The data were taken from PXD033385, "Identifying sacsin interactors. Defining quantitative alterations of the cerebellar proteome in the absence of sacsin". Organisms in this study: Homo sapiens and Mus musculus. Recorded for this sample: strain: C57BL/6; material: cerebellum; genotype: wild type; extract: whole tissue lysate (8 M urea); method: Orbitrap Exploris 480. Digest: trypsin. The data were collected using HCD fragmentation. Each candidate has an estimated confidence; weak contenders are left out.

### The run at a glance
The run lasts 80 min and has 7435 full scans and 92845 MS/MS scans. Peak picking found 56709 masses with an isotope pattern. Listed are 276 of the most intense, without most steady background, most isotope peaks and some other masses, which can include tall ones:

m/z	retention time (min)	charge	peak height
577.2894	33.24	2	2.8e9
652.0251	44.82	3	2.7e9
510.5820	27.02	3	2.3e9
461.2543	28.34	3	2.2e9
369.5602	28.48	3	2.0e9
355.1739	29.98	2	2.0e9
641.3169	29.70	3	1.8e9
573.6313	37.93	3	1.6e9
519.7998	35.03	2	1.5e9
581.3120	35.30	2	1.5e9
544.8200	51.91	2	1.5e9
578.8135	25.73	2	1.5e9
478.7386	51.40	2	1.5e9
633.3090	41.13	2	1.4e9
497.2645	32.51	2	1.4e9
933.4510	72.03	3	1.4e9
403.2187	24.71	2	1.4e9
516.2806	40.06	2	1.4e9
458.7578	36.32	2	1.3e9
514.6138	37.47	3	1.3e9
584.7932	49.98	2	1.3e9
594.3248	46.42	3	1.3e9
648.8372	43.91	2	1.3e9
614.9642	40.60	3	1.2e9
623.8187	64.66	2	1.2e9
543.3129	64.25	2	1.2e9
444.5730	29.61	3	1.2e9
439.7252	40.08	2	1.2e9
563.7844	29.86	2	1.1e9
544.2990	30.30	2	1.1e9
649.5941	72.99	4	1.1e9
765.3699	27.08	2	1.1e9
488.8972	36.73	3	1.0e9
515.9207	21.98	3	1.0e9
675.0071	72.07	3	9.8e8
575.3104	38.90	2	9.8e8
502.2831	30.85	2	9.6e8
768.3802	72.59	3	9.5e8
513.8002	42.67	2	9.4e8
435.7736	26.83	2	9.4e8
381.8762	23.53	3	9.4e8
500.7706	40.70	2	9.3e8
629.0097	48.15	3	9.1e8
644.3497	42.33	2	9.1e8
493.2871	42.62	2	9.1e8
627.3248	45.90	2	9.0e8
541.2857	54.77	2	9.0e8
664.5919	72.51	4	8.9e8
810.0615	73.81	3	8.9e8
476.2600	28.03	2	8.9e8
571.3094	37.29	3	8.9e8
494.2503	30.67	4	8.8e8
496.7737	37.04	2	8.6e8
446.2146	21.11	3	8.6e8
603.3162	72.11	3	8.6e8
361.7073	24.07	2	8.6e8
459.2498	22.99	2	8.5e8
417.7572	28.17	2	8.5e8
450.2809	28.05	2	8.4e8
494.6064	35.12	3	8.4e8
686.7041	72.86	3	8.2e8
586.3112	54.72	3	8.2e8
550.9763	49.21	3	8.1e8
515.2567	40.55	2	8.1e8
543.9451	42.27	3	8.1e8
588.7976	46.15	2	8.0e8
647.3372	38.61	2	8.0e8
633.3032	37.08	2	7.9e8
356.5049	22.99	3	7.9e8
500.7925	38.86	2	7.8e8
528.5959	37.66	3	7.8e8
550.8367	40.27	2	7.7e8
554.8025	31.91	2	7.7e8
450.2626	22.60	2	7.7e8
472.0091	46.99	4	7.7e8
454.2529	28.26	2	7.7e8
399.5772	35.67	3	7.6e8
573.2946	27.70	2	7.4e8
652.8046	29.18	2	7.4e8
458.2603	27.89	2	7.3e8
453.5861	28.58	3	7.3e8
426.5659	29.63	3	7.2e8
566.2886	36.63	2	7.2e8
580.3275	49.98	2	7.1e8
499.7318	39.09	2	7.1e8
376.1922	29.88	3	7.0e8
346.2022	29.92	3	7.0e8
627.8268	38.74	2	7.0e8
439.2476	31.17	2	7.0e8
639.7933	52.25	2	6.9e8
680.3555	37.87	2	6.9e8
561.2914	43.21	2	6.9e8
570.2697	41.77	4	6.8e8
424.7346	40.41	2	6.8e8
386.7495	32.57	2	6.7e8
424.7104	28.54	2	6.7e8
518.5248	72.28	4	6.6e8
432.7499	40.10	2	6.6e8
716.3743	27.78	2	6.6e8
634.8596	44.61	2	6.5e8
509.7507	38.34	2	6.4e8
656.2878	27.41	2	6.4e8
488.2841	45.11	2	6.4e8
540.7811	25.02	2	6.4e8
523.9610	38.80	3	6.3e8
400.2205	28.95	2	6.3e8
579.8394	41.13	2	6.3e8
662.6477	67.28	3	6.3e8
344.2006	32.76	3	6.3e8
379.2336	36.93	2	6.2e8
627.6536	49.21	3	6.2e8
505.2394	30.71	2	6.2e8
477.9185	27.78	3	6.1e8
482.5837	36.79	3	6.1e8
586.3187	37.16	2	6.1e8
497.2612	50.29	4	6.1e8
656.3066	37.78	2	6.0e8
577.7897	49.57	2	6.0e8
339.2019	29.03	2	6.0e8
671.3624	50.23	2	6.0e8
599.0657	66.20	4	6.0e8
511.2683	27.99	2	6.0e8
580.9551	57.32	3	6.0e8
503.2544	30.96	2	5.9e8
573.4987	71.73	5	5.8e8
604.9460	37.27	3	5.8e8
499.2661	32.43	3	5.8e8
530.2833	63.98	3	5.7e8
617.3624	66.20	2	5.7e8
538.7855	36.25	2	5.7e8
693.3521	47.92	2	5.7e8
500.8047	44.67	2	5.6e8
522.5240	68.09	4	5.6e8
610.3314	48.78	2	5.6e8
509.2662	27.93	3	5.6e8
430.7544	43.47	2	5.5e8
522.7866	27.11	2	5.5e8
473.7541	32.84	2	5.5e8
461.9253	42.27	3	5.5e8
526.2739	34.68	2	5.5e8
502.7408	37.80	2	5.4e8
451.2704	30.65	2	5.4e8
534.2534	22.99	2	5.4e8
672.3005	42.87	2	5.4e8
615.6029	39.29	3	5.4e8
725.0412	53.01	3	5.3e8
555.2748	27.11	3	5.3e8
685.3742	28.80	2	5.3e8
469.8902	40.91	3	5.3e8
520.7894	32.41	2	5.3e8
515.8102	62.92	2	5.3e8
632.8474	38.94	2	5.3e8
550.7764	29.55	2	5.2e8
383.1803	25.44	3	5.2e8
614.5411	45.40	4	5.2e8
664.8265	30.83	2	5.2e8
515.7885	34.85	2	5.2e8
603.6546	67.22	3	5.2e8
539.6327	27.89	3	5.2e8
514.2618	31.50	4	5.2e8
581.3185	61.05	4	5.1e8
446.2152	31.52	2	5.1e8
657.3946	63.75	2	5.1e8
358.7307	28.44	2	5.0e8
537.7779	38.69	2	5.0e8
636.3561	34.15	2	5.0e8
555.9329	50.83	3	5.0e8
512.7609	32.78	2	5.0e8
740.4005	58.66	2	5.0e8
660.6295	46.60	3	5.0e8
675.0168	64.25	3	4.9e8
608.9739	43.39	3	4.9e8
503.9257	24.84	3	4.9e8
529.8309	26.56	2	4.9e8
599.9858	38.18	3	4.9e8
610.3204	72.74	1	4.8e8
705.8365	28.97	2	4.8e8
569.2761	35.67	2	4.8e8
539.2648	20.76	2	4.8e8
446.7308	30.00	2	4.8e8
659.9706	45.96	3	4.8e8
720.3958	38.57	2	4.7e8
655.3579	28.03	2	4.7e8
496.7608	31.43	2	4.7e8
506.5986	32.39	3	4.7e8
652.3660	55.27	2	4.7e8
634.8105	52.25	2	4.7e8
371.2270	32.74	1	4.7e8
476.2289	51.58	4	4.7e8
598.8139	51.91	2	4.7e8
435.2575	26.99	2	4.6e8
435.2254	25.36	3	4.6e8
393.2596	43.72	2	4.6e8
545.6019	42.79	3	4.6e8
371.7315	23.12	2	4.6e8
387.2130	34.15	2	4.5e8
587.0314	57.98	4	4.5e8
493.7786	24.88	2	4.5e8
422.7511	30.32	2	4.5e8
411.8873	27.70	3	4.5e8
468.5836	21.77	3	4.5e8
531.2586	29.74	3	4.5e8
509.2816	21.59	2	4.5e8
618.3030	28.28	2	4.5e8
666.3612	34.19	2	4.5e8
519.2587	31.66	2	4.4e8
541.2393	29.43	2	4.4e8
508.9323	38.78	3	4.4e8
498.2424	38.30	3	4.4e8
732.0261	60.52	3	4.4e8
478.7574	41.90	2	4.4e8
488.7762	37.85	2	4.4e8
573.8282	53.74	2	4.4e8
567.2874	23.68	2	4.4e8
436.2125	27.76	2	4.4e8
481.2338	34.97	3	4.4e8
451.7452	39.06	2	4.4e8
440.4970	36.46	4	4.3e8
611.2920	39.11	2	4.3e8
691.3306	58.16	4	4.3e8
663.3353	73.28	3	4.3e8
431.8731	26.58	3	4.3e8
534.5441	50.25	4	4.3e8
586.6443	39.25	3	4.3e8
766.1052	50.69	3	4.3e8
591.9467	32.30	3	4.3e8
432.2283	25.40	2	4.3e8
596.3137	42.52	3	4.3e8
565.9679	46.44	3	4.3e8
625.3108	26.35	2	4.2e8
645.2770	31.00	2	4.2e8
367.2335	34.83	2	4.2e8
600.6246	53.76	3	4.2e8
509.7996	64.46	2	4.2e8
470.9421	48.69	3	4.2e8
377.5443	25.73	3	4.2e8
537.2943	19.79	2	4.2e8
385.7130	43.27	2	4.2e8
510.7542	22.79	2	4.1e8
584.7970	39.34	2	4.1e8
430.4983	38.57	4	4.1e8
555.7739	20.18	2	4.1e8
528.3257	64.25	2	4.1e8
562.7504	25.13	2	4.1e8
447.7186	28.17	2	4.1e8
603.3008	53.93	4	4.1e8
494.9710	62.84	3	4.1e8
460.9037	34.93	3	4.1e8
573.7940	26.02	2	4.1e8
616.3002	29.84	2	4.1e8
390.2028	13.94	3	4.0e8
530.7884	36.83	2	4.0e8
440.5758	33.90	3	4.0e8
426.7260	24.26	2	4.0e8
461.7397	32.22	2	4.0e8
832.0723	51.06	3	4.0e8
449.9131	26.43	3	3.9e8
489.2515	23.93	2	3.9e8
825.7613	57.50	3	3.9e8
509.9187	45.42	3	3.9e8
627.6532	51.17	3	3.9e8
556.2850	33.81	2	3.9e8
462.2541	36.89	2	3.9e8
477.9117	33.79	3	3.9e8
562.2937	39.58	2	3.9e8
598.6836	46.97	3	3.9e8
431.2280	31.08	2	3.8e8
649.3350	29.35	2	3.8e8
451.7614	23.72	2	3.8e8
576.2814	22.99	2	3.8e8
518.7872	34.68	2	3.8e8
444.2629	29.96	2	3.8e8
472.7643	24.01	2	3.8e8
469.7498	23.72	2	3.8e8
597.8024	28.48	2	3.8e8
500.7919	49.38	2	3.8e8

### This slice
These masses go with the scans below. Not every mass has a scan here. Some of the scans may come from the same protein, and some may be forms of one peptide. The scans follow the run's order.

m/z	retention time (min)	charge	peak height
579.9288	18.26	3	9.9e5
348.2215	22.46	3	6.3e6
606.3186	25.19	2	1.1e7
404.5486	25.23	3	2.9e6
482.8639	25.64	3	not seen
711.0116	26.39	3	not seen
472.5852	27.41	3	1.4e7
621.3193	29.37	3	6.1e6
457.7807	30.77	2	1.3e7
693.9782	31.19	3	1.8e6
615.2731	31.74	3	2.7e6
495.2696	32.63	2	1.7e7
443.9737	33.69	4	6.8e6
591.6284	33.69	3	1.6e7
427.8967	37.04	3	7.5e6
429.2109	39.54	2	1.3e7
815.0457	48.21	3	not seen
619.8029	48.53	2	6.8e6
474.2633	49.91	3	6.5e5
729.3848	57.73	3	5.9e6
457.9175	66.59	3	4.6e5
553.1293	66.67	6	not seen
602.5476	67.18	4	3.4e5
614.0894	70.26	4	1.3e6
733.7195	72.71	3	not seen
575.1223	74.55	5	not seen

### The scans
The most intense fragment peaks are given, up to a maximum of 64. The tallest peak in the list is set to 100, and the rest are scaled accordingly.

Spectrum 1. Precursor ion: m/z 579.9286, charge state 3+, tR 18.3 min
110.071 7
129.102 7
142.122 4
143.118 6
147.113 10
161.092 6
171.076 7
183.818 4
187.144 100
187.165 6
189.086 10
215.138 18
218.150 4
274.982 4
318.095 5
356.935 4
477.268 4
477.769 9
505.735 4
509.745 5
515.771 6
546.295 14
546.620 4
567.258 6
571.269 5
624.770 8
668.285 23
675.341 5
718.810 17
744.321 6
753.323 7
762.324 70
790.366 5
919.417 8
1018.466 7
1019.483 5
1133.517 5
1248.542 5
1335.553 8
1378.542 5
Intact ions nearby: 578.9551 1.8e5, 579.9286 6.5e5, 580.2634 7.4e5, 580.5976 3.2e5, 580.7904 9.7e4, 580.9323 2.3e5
Annotation:
147.113	y1
675.341	y5
790.366	y6
919.417	y7
1018.466	y8
509.745	y8²⁺
1133.517	y9
567.258	y9²⁺
1248.542	y10
624.770	y10²⁺
1335.553	y11
668.285	y11²⁺
718.810	y12²⁺
762.324	y13²⁺
215.138	b2
129.102	y1-H2O
753.323	y13-H2O²⁺
187.144	a2
161.092	ST-CO internal
171.076	ST-H2O internal
189.086	ST internal
318.095	SDD internal
Leading candidate: TLSTSDDVEDRENEK
Chance of being right: 99%
Close rivals: -

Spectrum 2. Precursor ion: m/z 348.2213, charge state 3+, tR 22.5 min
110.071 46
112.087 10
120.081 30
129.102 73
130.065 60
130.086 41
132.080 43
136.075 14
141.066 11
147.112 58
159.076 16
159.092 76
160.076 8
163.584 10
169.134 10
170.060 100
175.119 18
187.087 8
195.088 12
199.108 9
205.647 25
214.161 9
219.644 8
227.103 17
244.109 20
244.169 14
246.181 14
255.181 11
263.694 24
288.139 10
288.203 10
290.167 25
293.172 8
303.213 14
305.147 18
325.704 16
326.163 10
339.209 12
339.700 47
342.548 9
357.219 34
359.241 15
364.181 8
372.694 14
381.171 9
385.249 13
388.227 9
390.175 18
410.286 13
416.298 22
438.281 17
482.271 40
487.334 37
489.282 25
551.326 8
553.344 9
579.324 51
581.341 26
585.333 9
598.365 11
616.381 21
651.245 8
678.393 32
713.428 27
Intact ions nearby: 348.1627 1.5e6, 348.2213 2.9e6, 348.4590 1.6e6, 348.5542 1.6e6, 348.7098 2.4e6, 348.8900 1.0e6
Annotation:
147.112	y1
246.181	y2
489.282	y4
129.102	y1-H2O
130.086	y1-NH3
438.281	b4-NH3
219.644	b4-NH3²⁺
342.548	precursor-NH3³⁺
112.087	immonium R-NH3
159.092	immonium W
Leading candidate: KRGLVGWVK
Chance of being right: 90%
Close rivals: -

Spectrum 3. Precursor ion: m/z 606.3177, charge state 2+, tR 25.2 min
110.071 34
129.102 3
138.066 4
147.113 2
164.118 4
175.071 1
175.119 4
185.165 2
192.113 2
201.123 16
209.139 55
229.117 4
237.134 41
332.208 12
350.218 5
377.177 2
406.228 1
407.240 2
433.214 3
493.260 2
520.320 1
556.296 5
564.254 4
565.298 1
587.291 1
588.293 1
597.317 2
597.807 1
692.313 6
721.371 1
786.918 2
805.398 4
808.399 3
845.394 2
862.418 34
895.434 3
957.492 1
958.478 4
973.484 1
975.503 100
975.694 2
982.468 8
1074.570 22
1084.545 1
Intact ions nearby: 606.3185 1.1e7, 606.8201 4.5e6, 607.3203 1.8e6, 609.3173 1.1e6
Annotation:
175.119	y1
433.214	y4
564.254	y5
692.313	y6
805.398	y7
862.418	y8
975.503	y9
1074.570	y10
237.134	b2
350.218	b3
407.240	b4
520.320	b5
845.394	y8-NH3
957.492	y9-H2O
958.478	y9-NH3
332.208	b3-H2O
209.139	a2
597.317	precursor-H2O²⁺
597.807	precursor-NH3²⁺
110.071	immonium H
Leading candidate: HVIGLQMGSNR
Chance of being right: 99%
Close rivals: -
Another precursor seems to contribute: DLSSSDLSTASK, charge 2, m/z 605.79; its peaks: y1 147.113, b2 229.117, y4 406.228, y5 493.260, y7 721.371, y8 808.399, y9 895.434, y10 982.468

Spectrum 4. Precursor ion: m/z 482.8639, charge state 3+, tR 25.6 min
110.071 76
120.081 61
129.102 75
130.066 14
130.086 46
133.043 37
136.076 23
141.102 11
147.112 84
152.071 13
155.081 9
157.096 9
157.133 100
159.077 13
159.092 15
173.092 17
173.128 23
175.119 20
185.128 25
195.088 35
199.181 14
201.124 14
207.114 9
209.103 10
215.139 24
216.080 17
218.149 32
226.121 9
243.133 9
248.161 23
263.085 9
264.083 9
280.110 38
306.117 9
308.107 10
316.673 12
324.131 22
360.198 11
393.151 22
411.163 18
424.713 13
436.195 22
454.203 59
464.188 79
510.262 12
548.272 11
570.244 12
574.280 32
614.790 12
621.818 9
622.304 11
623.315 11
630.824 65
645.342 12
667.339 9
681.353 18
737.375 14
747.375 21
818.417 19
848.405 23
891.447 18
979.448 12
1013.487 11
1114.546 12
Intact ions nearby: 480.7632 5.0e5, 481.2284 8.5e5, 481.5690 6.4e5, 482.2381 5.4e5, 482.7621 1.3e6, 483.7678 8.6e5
Annotation:
147.112	y1
316.673	y5²⁺
747.375	y6
848.405	y7
424.713	y7²⁺
979.448	y8
570.244	y9²⁺
308.107	b2
129.102	y1-H2O
130.086	y1-NH3
133.043	a1
280.110	a2
120.081	immonium F
Leading candidate: C(cam)FC(cam)MTDDRVDK
Chance of being right: 99%
Close rivals: -

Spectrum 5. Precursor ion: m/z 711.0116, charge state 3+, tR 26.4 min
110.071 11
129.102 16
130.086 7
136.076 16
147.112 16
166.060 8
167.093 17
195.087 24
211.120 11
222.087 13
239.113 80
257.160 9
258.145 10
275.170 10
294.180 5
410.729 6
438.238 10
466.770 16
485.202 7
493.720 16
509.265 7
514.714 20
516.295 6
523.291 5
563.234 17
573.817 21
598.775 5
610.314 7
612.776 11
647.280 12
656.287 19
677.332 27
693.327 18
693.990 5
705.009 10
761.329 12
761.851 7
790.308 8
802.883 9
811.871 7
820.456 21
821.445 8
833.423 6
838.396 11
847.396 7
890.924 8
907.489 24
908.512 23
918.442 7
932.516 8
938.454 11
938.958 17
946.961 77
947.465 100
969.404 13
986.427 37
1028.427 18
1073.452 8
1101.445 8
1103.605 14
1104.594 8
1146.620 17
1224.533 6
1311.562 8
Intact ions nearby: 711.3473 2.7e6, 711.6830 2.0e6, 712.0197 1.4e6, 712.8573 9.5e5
Annotation:
147.112	y1
275.170	y2
438.238	y3
509.265	y4
610.314	y5
820.456	y7
410.729	y7²⁺
907.489	y8
1103.605	y10
918.442	y16²⁺
946.961	y17²⁺
677.332	y18³⁺
239.113	b2
1028.427	b9
514.714	b9²⁺
563.234	b10²⁺
1224.533	b11
612.776	b11²⁺
1311.562	b12
656.287	b12²⁺
811.871	b15²⁺
847.396	b16²⁺
129.102	y1-H2O
130.086	y1-NH3
257.160	y2-H2O
258.145	y2-NH3
938.454	y17-NH3²⁺
647.280	b12-H2O²⁺
802.883	b15-H2O²⁺
838.396	b16-H2O²⁺
211.120	a2
705.009	precursor-H2O³⁺
167.093	HG-CO internal
195.087	HG internal
110.071	immonium H
136.076	immonium Y
938.958	y17-NH3²⁺ M+1
947.465	y17²⁺ M+1
Leading candidate: THGC(cam)GRTEEPVSPLTAYQK
Chance of being right: 99%
Close rivals: -

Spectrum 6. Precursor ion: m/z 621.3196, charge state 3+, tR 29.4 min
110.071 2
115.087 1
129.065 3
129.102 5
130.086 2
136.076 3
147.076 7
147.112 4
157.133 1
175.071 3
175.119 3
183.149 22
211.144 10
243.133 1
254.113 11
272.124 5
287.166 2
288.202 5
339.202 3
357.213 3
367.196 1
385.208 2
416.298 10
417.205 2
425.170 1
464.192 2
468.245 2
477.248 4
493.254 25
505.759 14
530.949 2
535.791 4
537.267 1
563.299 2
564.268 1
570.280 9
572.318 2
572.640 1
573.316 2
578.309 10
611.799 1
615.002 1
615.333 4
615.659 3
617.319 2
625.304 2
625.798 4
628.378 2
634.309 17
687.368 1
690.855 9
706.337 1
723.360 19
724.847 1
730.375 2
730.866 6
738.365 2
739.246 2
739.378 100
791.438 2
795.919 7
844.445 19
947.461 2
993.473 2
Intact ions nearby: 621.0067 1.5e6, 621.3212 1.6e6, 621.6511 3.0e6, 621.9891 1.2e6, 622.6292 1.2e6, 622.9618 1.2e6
Annotation:
175.119	y1
573.316	y6
287.166	y6²⁺
477.248	y10²⁺
505.759	y11²⁺
570.280	y12²⁺
634.309	y13²⁺
690.855	y14²⁺
739.378	y15²⁺
795.919	y16²⁺
530.949	y16³⁺
844.445	y17²⁺
563.299	y17³⁺
175.071	b2
272.124	b3
385.208	b4
468.245	y10-H2O²⁺
625.304	y13-H2O²⁺
625.798	y13-NH3²⁺
730.375	y15-H2O²⁺
730.866	y15-NH3²⁺
254.113	b3-H2O
367.196	b4-H2O
147.076	a2
357.213	a4
129.065	GA internal
183.149	PL-CO internal
211.144	PL internal
339.202	PLQ internal
Leading candidate: SSPLPLQEGPGPEGGRGAR
Chance of being right: 99%
Close rivals: -

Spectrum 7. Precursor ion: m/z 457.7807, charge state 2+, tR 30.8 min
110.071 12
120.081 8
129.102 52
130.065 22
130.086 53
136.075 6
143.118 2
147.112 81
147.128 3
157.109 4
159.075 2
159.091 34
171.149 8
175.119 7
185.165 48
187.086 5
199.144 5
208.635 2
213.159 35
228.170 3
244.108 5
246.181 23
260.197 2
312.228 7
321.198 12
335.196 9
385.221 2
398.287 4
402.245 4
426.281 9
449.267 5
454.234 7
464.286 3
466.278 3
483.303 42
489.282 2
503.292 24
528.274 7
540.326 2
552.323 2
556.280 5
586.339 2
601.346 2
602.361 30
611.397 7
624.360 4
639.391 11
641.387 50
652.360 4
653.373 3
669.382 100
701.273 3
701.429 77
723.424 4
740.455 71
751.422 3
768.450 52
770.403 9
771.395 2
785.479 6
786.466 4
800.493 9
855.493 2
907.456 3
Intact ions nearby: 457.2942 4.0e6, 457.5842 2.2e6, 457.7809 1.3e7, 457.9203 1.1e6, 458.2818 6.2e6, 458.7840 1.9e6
Relative to scan 2, this peptide measures about 128.10 Da lighter. Shared peaks include that scan's y1, y2 and y4.
Annotation:
147.112	y1
246.181	y2
489.282	y4
701.429	y6
426.281	b4
483.303	b5
669.382	b6
335.196	b6²⁺
768.450	b7
129.102	y1-H2O
130.086	y1-NH3
228.170	y2-H2O
466.278	b5-NH3
652.360	b6-NH3
751.422	b7-NH3
398.287	a4
641.387	a6
740.455	a7
449.267	precursor-NH3²⁺
185.165	LV-CO internal
213.159	LV internal
244.108	GW internal
159.091	immonium W
Leading candidate: RGLVGWVK
Chance of being right: 98%
Close rivals: -
Another precursor seems to contribute: IREEIEHFGIK, charge 3, m/z 457.59; its peaks: y2 260.197, y4 464.286, b4 528.274, y5 601.346, b6 770.403, b7 907.456

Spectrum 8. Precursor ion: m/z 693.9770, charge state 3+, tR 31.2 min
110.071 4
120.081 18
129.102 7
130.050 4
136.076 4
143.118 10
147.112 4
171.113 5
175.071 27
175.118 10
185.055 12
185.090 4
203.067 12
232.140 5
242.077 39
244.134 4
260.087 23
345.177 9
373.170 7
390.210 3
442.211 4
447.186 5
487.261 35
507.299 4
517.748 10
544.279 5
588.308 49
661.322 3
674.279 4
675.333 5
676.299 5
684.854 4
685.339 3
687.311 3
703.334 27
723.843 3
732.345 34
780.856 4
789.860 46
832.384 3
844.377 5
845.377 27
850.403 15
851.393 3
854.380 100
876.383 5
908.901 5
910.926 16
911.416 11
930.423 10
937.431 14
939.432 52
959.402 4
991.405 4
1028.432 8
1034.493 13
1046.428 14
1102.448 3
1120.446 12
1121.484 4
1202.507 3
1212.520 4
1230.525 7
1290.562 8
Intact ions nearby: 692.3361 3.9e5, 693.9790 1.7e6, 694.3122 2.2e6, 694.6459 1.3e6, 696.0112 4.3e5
Annotation:
175.118	y1
390.210	y3
487.261	y4
244.134	y4²⁺
588.308	y5
703.334	y6
850.403	y7
937.431	y8
1034.493	y9
517.748	y9²⁺
732.345	y13²⁺
789.860	y14²⁺
854.380	y15²⁺
910.926	y16²⁺
939.432	y17²⁺
203.067	b2
260.087	b3
373.170	b4
959.402	b9
1046.428	b10
1230.525	b12
832.384	y7-H2O
723.843	y13-NH3²⁺
780.856	y14-H2O²⁺
845.377	y15-H2O²⁺
930.423	y17-H2O²⁺
185.055	b2-H2O
242.077	b3-H2O
1028.432	b10-H2O
1212.520	b12-H2O
175.071	a2
345.177	a4
143.118	GL-CO internal
171.113	GL internal
185.090	SP internal
447.186	PSFD internal
120.081	immonium F
Leading candidate: DSGLEDGRESPSFDTPSQR
Chance of being right: 99%
Close rivals: -

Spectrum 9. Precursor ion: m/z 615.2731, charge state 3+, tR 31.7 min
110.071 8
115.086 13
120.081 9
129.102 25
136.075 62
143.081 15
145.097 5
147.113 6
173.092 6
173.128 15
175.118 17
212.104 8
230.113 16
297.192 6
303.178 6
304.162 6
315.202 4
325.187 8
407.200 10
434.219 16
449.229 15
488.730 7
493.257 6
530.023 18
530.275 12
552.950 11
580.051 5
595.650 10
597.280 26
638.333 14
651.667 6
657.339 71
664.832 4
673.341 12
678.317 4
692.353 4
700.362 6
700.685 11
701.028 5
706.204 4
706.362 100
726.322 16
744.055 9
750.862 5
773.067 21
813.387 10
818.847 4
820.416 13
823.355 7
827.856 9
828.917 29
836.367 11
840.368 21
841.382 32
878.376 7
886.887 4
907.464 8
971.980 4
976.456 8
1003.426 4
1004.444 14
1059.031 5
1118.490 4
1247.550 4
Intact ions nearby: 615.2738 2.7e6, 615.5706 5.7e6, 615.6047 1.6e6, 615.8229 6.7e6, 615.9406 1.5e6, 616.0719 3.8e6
Annotation:
175.118	y1
303.178	y2
434.219	y3
597.280	y4
726.322	y5
840.368	y6
1003.426	y7
836.367	y12²⁺
886.887	y13²⁺
173.092	b2
678.317	b6
841.382	b7
1004.444	b8
1118.490	b9
827.856	y12-NH3²⁺
878.376	y13-NH3²⁺
145.097	a2
813.387	a7
976.456	a8
136.075	immonium Y
Leading candidate: ATYREGYYNEYMQR
Chance of being right: 99%
Close rivals: -

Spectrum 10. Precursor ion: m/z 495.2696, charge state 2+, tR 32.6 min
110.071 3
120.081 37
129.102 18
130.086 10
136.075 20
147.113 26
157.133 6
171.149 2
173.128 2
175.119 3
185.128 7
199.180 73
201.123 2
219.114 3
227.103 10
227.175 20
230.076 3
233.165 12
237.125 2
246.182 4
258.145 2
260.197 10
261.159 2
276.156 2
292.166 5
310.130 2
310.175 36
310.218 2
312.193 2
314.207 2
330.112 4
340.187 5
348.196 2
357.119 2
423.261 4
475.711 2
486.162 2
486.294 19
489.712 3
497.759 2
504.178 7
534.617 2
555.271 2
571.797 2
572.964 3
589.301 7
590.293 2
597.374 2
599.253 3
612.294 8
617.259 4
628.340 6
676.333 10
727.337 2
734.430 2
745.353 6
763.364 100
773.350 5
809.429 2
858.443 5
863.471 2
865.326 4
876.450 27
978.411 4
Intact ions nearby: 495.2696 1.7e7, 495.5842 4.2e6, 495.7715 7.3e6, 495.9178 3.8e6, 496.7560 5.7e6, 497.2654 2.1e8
Annotation:
147.113	y1
260.197	y2
486.294	y4
589.301	y5
676.333	y6
763.364	y7
876.450	y8
227.175	b2
314.207	b3
129.102	y1-H2O
130.086	y1-NH3
745.353	y7-H2O
858.443	y8-H2O
199.180	a2
173.128	LS-CO internal
201.123	LS internal
227.103	PE internal
330.112	CPE internal
340.187	PEI internal
Leading candidate: ILSSCPEIK
Chance of being right: 99%
Close rivals: -

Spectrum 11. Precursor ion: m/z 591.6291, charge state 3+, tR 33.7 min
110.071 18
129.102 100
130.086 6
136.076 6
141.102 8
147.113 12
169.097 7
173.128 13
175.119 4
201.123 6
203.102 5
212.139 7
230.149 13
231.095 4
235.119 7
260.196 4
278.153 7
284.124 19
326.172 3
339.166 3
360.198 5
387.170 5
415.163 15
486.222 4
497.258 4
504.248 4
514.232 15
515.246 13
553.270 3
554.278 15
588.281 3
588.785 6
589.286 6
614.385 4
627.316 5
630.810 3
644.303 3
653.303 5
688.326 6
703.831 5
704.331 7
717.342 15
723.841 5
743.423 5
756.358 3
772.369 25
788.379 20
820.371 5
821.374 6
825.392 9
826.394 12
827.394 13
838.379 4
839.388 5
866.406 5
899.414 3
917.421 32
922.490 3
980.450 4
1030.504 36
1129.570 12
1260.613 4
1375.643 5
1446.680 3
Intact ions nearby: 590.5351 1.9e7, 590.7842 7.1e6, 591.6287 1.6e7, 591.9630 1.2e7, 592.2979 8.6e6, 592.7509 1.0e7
Annotation:
175.119	y1
360.198	y3
497.258	y4
554.278	y5
717.342	y6
788.379	y7
917.421	y8
1030.504	y9
1129.570	y10
1260.613	y11
630.810	y11²⁺
1375.643	y12
688.326	y12²⁺
1446.680	y13
723.841	y13²⁺
772.369	y14²⁺
515.246	y14³⁺
230.149	b2
644.303	b6
899.414	y8-H2O
212.139	b2-H2O
284.124	PAD internal
415.163	PADM internal
514.232	PADMV internal
627.316	PADMVI internal
110.071	immonium H
136.076	immonium Y
Leading candidate: TKPADMVIEAYGHGQR
Chance of being right: 99%
Close rivals: -

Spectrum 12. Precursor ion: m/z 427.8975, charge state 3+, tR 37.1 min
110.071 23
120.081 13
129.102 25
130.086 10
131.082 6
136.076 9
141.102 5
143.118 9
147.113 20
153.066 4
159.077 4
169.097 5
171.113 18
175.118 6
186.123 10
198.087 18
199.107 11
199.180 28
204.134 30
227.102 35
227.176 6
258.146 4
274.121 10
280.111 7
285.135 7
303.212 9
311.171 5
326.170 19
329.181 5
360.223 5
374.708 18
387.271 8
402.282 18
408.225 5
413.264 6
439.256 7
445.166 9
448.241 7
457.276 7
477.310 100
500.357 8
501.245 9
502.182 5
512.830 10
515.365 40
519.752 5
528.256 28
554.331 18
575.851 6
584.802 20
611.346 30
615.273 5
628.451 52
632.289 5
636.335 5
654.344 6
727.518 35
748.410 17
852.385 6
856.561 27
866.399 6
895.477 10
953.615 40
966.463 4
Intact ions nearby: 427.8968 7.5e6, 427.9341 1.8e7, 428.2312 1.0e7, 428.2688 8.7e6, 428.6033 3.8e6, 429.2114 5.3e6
Annotation:
147.113	y1
204.134	y2
360.223	y4
457.276	y5
554.331	y6
611.346	y7
748.410	y8
374.708	y8²⁺
895.477	y9
448.241	y9²⁺
528.256	y10²⁺
584.802	y11²⁺
227.176	b2
129.102	y1-H2O
130.086	y1-NH3
186.123	y2-H2O
199.180	a2
311.171	PGVG internal
408.225	PPGVG internal
445.166	C(cam)FH internal
502.182	C(cam)FHG internal
110.071	immonium H
120.081	immonium F
Leading candidate: ILC(cam)FHGPPGVGK
Chance of being right: 99%
Close rivals: -
Another precursor seems to contribute: LGSAPEVLLVRK, charge 3, m/z 427.93; its peaks: b2 171.113, b3 258.146, y2 303.212, b4 329.181, y3 402.282, y4 515.365, y5 628.451, b7 654.344, y6 727.518, y7 856.561, y8 953.615

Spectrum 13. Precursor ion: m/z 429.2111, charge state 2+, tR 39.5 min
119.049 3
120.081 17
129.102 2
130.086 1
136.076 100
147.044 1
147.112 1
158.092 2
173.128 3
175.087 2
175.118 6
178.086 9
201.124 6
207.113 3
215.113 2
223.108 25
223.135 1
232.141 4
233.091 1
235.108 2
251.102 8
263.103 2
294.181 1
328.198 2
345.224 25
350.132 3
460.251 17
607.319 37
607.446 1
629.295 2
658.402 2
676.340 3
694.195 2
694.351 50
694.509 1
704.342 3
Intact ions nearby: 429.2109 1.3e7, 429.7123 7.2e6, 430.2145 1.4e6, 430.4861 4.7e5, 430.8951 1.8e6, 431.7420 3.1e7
Annotation:
175.118	y1
232.141	y2
345.224	y3
460.251	y4
607.319	y5
694.351	y6
251.102	b2
158.092	y1-NH3
215.113	y2-NH3
328.198	y3-NH3
676.340	y6-H2O
233.091	b2-H2O
223.108	a2
207.113	SF-CO internal
235.108	SF internal
263.103	FD internal
350.132	SFD internal
120.081	immonium F
136.076	immonium Y
Leading candidate: YSFDLGR
Chance of being right: 99%
Close rivals: -

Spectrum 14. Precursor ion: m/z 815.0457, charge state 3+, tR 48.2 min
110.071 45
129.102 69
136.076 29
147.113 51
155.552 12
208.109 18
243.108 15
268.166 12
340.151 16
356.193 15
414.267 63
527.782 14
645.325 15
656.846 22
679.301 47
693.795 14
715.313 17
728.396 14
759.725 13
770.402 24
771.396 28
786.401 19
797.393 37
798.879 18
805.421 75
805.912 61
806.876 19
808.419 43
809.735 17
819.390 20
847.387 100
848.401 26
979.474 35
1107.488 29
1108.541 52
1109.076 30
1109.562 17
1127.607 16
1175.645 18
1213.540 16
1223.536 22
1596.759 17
Annotation:
147.113	y1
414.267	y4
979.474	y9
1223.536	y11
1596.759	y14
798.879	y14²⁺
679.301	b6
340.151	b6²⁺
847.387	b8
1107.488	b10
129.102	y1-H2O
819.390	a8
268.166	PGL internal
136.076	immonium Y
Leading candidate: ARGC(cam)AYPAPYLDEYGETDPGLK
Chance of being right: 90%
Close rivals: -

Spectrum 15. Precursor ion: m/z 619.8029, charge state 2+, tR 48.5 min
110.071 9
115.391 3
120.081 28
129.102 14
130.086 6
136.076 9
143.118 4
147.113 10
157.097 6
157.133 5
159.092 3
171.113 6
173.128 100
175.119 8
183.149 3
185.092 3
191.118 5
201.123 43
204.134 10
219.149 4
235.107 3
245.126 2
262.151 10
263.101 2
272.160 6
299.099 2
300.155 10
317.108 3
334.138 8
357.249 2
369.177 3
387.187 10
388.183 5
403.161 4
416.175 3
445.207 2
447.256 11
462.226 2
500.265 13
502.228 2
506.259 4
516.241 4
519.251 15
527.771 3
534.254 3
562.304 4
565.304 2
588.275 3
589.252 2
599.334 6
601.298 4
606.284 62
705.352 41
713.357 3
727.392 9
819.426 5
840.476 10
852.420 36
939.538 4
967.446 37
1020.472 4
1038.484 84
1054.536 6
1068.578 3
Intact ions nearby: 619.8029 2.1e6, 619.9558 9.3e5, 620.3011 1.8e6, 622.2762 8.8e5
Annotation:
175.119	y1
262.151	y2
462.226	y4
519.251	y5
606.284	y6
705.352	y7
852.420	y8
967.446	y9
1038.484	y10
201.123	b2
272.160	b3
387.187	b4
534.254	b5
245.126	y2-NH3
445.207	y4-NH3
502.228	y5-NH3
588.275	y6-H2O
589.252	y6-NH3
1020.472	y10-H2O
369.177	b4-H2O
516.241	b5-H2O
173.128	a2
506.259	a5
235.107	DF-CO internal
263.101	DF internal
334.138	ADF internal
120.081	immonium F
Leading candidate: SIADFVSGAESR
Chance of being right: 99%
Close rivals: -
Another precursor seems to contribute: VAEVLQVPPMR, charge 2, m/z 619.85; its peaks: b2 171.113, b3 300.155, y4 500.265, y5 599.334, y6 727.392, y7 840.476, y8 939.538

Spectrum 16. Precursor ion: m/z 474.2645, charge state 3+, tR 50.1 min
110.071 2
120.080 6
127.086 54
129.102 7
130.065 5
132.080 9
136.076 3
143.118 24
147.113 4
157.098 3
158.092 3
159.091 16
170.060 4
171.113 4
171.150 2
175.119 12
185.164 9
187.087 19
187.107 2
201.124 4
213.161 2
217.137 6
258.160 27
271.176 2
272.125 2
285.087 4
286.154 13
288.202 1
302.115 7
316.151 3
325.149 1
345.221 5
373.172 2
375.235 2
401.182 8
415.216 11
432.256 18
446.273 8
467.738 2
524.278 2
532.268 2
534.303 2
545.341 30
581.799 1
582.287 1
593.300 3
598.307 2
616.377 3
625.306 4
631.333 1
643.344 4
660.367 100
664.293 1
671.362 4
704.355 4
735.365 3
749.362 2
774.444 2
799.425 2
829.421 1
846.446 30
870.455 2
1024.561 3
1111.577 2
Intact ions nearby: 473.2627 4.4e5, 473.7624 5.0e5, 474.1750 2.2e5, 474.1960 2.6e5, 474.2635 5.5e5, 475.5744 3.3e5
Annotation:
175.119	y1
288.202	y2
375.235	y3
446.273	y4
545.341	y5
616.377	y6
774.444	y8
1111.577	y11
213.161	b2
158.092	y1-NH3
271.176	y2-NH3
185.164	a2
136.076	immonium Y
Leading candidate: LVPSSYSAAVASLR
Chance of being right: 99%
Close rivals: -

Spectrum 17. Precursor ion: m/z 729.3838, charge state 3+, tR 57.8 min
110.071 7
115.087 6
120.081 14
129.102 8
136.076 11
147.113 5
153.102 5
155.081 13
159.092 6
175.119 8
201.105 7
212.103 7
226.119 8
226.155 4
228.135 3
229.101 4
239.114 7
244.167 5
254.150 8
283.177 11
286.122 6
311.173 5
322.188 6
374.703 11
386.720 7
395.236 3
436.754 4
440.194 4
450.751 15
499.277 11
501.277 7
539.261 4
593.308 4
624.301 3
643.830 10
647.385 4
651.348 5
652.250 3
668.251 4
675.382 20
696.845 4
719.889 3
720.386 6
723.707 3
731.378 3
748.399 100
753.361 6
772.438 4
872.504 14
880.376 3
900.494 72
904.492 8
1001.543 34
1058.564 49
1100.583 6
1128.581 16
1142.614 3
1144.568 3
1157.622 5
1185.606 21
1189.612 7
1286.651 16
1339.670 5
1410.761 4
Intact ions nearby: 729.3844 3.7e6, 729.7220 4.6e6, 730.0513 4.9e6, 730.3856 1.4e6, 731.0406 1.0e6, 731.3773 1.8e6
Annotation:
175.119	y1
322.188	y2
226.119	y3²⁺
651.348	y5
748.399	y6
374.703	y6²⁺
904.492	y8
1001.543	y9
501.277	y9²⁺
1058.564	y10
1189.612	y11
1286.651	y12
643.830	y12²⁺
675.382	b5
772.438	b6
386.720	b6²⁺
900.494	b7
450.751	b7²⁺
499.277	b8²⁺
1128.581	b9
1185.606	b10
593.308	b10²⁺
1339.670	b12
719.889	b13²⁺
731.378	y6-NH3
647.385	a5
872.504	a7
1157.622	a10
723.707	precursor-NH3³⁺
155.081	GP internal
201.105	PM-CO internal
212.103	GPG internal
229.101	PM internal
254.150	PGV internal
286.122	PMG internal
311.173	GPGV internal
440.194	PMGPG internal
539.261	PMGPGV internal
120.081	immonium F
136.076	immonium Y
Leading candidate: LLREYPQPMGPGVPSLEFR
Chance of being right: 99%
Close rivals: -

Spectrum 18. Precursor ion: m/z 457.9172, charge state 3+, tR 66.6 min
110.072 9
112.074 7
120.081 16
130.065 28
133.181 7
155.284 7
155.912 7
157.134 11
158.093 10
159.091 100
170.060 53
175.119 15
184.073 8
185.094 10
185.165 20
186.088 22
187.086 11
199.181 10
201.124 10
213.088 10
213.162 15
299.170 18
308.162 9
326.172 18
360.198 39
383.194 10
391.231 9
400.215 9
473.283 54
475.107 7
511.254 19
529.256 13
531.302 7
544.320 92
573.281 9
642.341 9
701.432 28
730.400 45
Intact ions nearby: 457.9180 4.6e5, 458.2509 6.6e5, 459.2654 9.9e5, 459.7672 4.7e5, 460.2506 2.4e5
Annotation:
175.119	y1
360.198	y3
473.283	y4
544.320	y5
730.400	y6
529.256	b5
642.341	b6
158.093	y1-NH3
213.088	b2-H2O
326.172	b3-H2O
383.194	b4-H2O
511.254	b5-H2O
186.088	GQ internal
299.170	LGQ internal
159.091	immonium W
Leading candidate: ETLGQIWALANR
Chance of being right: 99%
Close rivals: -

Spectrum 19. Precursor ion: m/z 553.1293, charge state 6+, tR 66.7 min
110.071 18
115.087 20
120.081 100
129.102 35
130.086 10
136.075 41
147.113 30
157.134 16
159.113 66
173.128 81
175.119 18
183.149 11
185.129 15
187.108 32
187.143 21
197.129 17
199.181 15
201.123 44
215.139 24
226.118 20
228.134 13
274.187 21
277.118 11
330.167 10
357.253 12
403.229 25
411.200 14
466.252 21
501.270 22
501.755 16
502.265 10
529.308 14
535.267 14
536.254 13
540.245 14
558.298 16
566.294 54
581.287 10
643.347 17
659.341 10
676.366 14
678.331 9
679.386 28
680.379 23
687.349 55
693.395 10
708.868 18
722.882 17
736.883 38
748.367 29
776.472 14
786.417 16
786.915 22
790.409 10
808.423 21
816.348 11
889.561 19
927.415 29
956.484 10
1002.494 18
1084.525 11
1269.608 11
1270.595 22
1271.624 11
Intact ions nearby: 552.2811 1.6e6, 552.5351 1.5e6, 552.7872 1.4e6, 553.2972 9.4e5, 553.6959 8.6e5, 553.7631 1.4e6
Annotation:
147.113	y1
529.308	y4
1002.494	y9
501.755	y9²⁺
558.298	y10²⁺
643.347	y12²⁺
708.868	y13²⁺
501.270	b9²⁺
687.349	b13²⁺
736.883	b14²⁺
786.417	b15²⁺
129.102	y1-H2O
130.086	y1-NH3
110.071	immonium H
786.915	b15²⁺ M+1
Leading candidate: IRHVDAHATLSDGVVVQVMGLLSNSGQPERK
Chance of being right: 90%
Close rivals: -
Another precursor seems to contribute: SVLSGGPLPQGQEFELYEVR, charge 4, m/z 552.03; its peaks: y1 175.119, b2 187.108, y2 274.187, y3 403.229, y4 566.294, y6 808.423, y8 1084.525, y10 1269.608

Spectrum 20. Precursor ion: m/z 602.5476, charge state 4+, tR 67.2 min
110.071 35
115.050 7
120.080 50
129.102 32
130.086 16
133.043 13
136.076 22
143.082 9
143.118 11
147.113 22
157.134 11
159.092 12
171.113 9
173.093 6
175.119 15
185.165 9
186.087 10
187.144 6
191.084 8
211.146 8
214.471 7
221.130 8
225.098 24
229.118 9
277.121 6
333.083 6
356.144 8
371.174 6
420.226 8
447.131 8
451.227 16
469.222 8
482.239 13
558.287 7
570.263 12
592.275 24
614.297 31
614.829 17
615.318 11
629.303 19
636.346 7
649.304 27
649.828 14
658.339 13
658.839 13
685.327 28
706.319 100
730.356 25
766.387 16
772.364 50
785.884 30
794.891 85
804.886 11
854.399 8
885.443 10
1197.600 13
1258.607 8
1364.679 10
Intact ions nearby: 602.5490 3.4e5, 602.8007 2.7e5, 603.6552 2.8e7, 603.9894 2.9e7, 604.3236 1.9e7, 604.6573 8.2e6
Annotation:
147.113	y1
420.226	y3
592.275	y5
649.304	y6
706.319	y7
225.098	b2
356.144	b3
469.222	b4
570.263	b5
558.287	b9²⁺
614.829	b10²⁺
658.339	b11²⁺
766.387	b13²⁺
794.891	b14²⁺
129.102	y1-H2O
130.086	y1-NH3
854.399	y16-NH3²⁺
649.828	b11-NH3²⁺
785.884	b14-H2O²⁺
115.050	GG internal
143.118	GL-CO internal
171.113	GL internal
110.071	immonium H
120.080	immonium F
133.043	immonium C(cam)
658.839	b11²⁺ M+1
Leading candidate: HSMLTIFREISTDGLGGGDC(cam)LK
Chance of being right: 99%
Close rivals: -

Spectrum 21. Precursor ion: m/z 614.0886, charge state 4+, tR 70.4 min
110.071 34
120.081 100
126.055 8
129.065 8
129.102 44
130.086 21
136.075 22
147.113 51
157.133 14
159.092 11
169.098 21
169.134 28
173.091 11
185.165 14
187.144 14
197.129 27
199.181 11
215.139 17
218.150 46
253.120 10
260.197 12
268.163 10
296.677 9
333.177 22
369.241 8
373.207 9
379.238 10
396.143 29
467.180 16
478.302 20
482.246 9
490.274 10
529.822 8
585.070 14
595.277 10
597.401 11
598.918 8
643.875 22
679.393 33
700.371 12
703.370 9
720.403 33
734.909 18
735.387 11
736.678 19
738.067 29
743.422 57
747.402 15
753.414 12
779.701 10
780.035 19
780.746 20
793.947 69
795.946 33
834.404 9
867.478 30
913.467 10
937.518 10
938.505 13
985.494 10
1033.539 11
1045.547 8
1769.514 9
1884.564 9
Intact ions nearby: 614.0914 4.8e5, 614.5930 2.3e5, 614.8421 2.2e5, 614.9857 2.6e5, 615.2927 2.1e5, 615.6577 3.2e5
Annotation:
147.113	y1
260.197	y2
187.144	y3²⁺
529.822	y9²⁺
643.875	y11²⁺
679.393	y12²⁺
743.422	y13²⁺
793.947	y14²⁺
197.129	b2
478.302	b5
720.403	b7
867.478	b8
129.102	y1-H2O
130.086	y1-NH3
734.909	y13-NH3²⁺
703.370	b7-NH3
169.134	a2
169.098	PA internal
173.091	TA internal
120.081	immonium F
Leading candidate: VPPAINQFTQALDRQTATQLLK
Chance of being right: 90%
Close rivals: -

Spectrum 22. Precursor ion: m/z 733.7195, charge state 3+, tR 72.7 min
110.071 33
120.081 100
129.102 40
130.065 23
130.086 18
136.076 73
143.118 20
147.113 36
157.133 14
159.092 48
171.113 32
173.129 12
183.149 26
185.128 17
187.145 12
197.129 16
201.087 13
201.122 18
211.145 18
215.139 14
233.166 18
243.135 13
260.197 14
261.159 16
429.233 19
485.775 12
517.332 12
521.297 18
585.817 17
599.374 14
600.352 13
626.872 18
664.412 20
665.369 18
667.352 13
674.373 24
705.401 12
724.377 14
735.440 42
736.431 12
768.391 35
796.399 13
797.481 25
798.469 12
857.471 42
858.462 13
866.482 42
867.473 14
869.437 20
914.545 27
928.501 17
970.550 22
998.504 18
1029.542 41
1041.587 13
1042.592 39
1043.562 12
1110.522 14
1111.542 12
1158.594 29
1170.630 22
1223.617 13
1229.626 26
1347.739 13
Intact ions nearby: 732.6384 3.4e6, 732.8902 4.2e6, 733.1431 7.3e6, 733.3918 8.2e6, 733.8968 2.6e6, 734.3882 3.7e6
Annotation:
147.113	y1
260.197	y2
187.145	y3²⁺
517.332	y5
664.412	y6
735.440	y7
866.482	y8
1029.542	y9
1158.594	y10
1229.626	y11
600.352	b5
857.471	b7
429.233	b7²⁺
970.550	b8
485.775	b8²⁺
1041.587	b9
521.297	b9²⁺
1170.630	b10
585.817	b10²⁺
667.352	b11²⁺
768.391	b13²⁺
129.102	y1-H2O
130.086	y1-NH3
157.133	AL-CO internal
173.129	TV-CO internal
185.128	AL internal
201.087	AE internal
201.122	TV internal
120.081	immonium F
136.076	immonium Y
159.092	immonium W
Leading candidate: KRTVDWALAEYMAFGSLLK
Chance of being right: 90%
Close rivals: -

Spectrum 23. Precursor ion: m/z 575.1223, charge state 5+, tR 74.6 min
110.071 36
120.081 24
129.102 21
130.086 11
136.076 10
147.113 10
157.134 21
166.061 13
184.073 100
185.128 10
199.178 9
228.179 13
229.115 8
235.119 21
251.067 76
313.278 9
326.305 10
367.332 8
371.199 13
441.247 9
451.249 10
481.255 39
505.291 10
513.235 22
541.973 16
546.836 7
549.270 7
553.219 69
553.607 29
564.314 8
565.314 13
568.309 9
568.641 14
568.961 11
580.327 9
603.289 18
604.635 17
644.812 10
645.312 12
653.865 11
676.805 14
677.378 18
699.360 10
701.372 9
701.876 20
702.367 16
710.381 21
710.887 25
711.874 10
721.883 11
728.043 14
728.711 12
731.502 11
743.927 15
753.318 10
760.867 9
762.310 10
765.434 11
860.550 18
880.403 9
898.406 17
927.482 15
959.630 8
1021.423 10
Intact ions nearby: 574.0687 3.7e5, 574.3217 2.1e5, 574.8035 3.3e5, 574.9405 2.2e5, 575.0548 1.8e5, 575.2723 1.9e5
Annotation: no ion series assigned
Leading candidate: unidentified

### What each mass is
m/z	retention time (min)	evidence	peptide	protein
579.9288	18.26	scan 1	TLSTSDDVEDRENEK	Exoc4
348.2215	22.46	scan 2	KRGLVGWVK	Acyp2
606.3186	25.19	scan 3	HVIGLQMGSNR	Tagln
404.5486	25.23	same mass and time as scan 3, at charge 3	HVIGLQMGSNR	Tagln
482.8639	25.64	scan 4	C(cam)FC(cam)MTDDRVDK	Ank3
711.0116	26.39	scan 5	THGC(cam)GRTEEPVSPLTAYQK	Ank3
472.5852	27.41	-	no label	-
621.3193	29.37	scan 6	SSPLPLQEGPGPEGGRGAR	Coro7
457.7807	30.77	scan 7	RGLVGWVK	Acyp2
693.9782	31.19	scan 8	DSGLEDGRESPSFDTPSQR	Slc4a10
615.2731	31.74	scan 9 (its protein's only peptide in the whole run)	ATYREGYYNEYMQR	Phospho1 (rests on one peptide)
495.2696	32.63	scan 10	ILSSCPEIK	Plpbp
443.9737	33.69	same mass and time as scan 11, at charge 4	TKPADMVIEAYGHGQR	Plpbp
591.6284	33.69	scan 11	TKPADMVIEAYGHGQR	Plpbp
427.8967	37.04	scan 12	ILC(cam)FHGPPGVGK	Lonp1
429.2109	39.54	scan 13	YSFDLGR	Olfm3
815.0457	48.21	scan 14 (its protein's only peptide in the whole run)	ARGC(cam)AYPAPYLDEYGETDPGLK	Ubr1 (rests on one peptide)
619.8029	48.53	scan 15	SIADFVSGAESR	Olfm3
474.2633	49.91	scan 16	LVPSSYSAAVASLR	Atp2b4
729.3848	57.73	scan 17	LLREYPQPMGPGVPSLEFR	Shank2
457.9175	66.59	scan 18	ETLGQIWALANR	Synrg
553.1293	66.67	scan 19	IRHVDAHATLSDGVVVQVMGLLSNSGQPERK	G3bp2
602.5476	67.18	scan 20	HSMLTIFREISTDGLGGGDC(cam)LK	Agpat1
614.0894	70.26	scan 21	VPPAINQFTQALDRQTATQLLK	Rpl7a
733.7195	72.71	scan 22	KRTVDWALAEYMAFGSLLK	Ogdhl
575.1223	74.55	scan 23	no label	-

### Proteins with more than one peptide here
- Scans 2 and 7: 2 peptides of Acylphosphatase-2 (Acyp2, P56375). These scans cover residues 40-48 of its 106 residues.
- Scans 4 and 5: 2 peptides of Ankyrin-3 (Ank3, G5E8K5). These scans cover residues 1331-1341 and 1872-1890 of its 1961 residues.
- Scans 10 and 11: 2 peptides of Pyridoxal phosphate homeostasis protein (Plpbp, Q9Z2Y8). These scans cover residues 48-63 and 82-90 of its 274 residues.
- Scans 13 and 15: 2 peptides of Noelin-3 (Olfm3, P63056). These scans cover residues 271-282 and 315-321 of its 478 residues.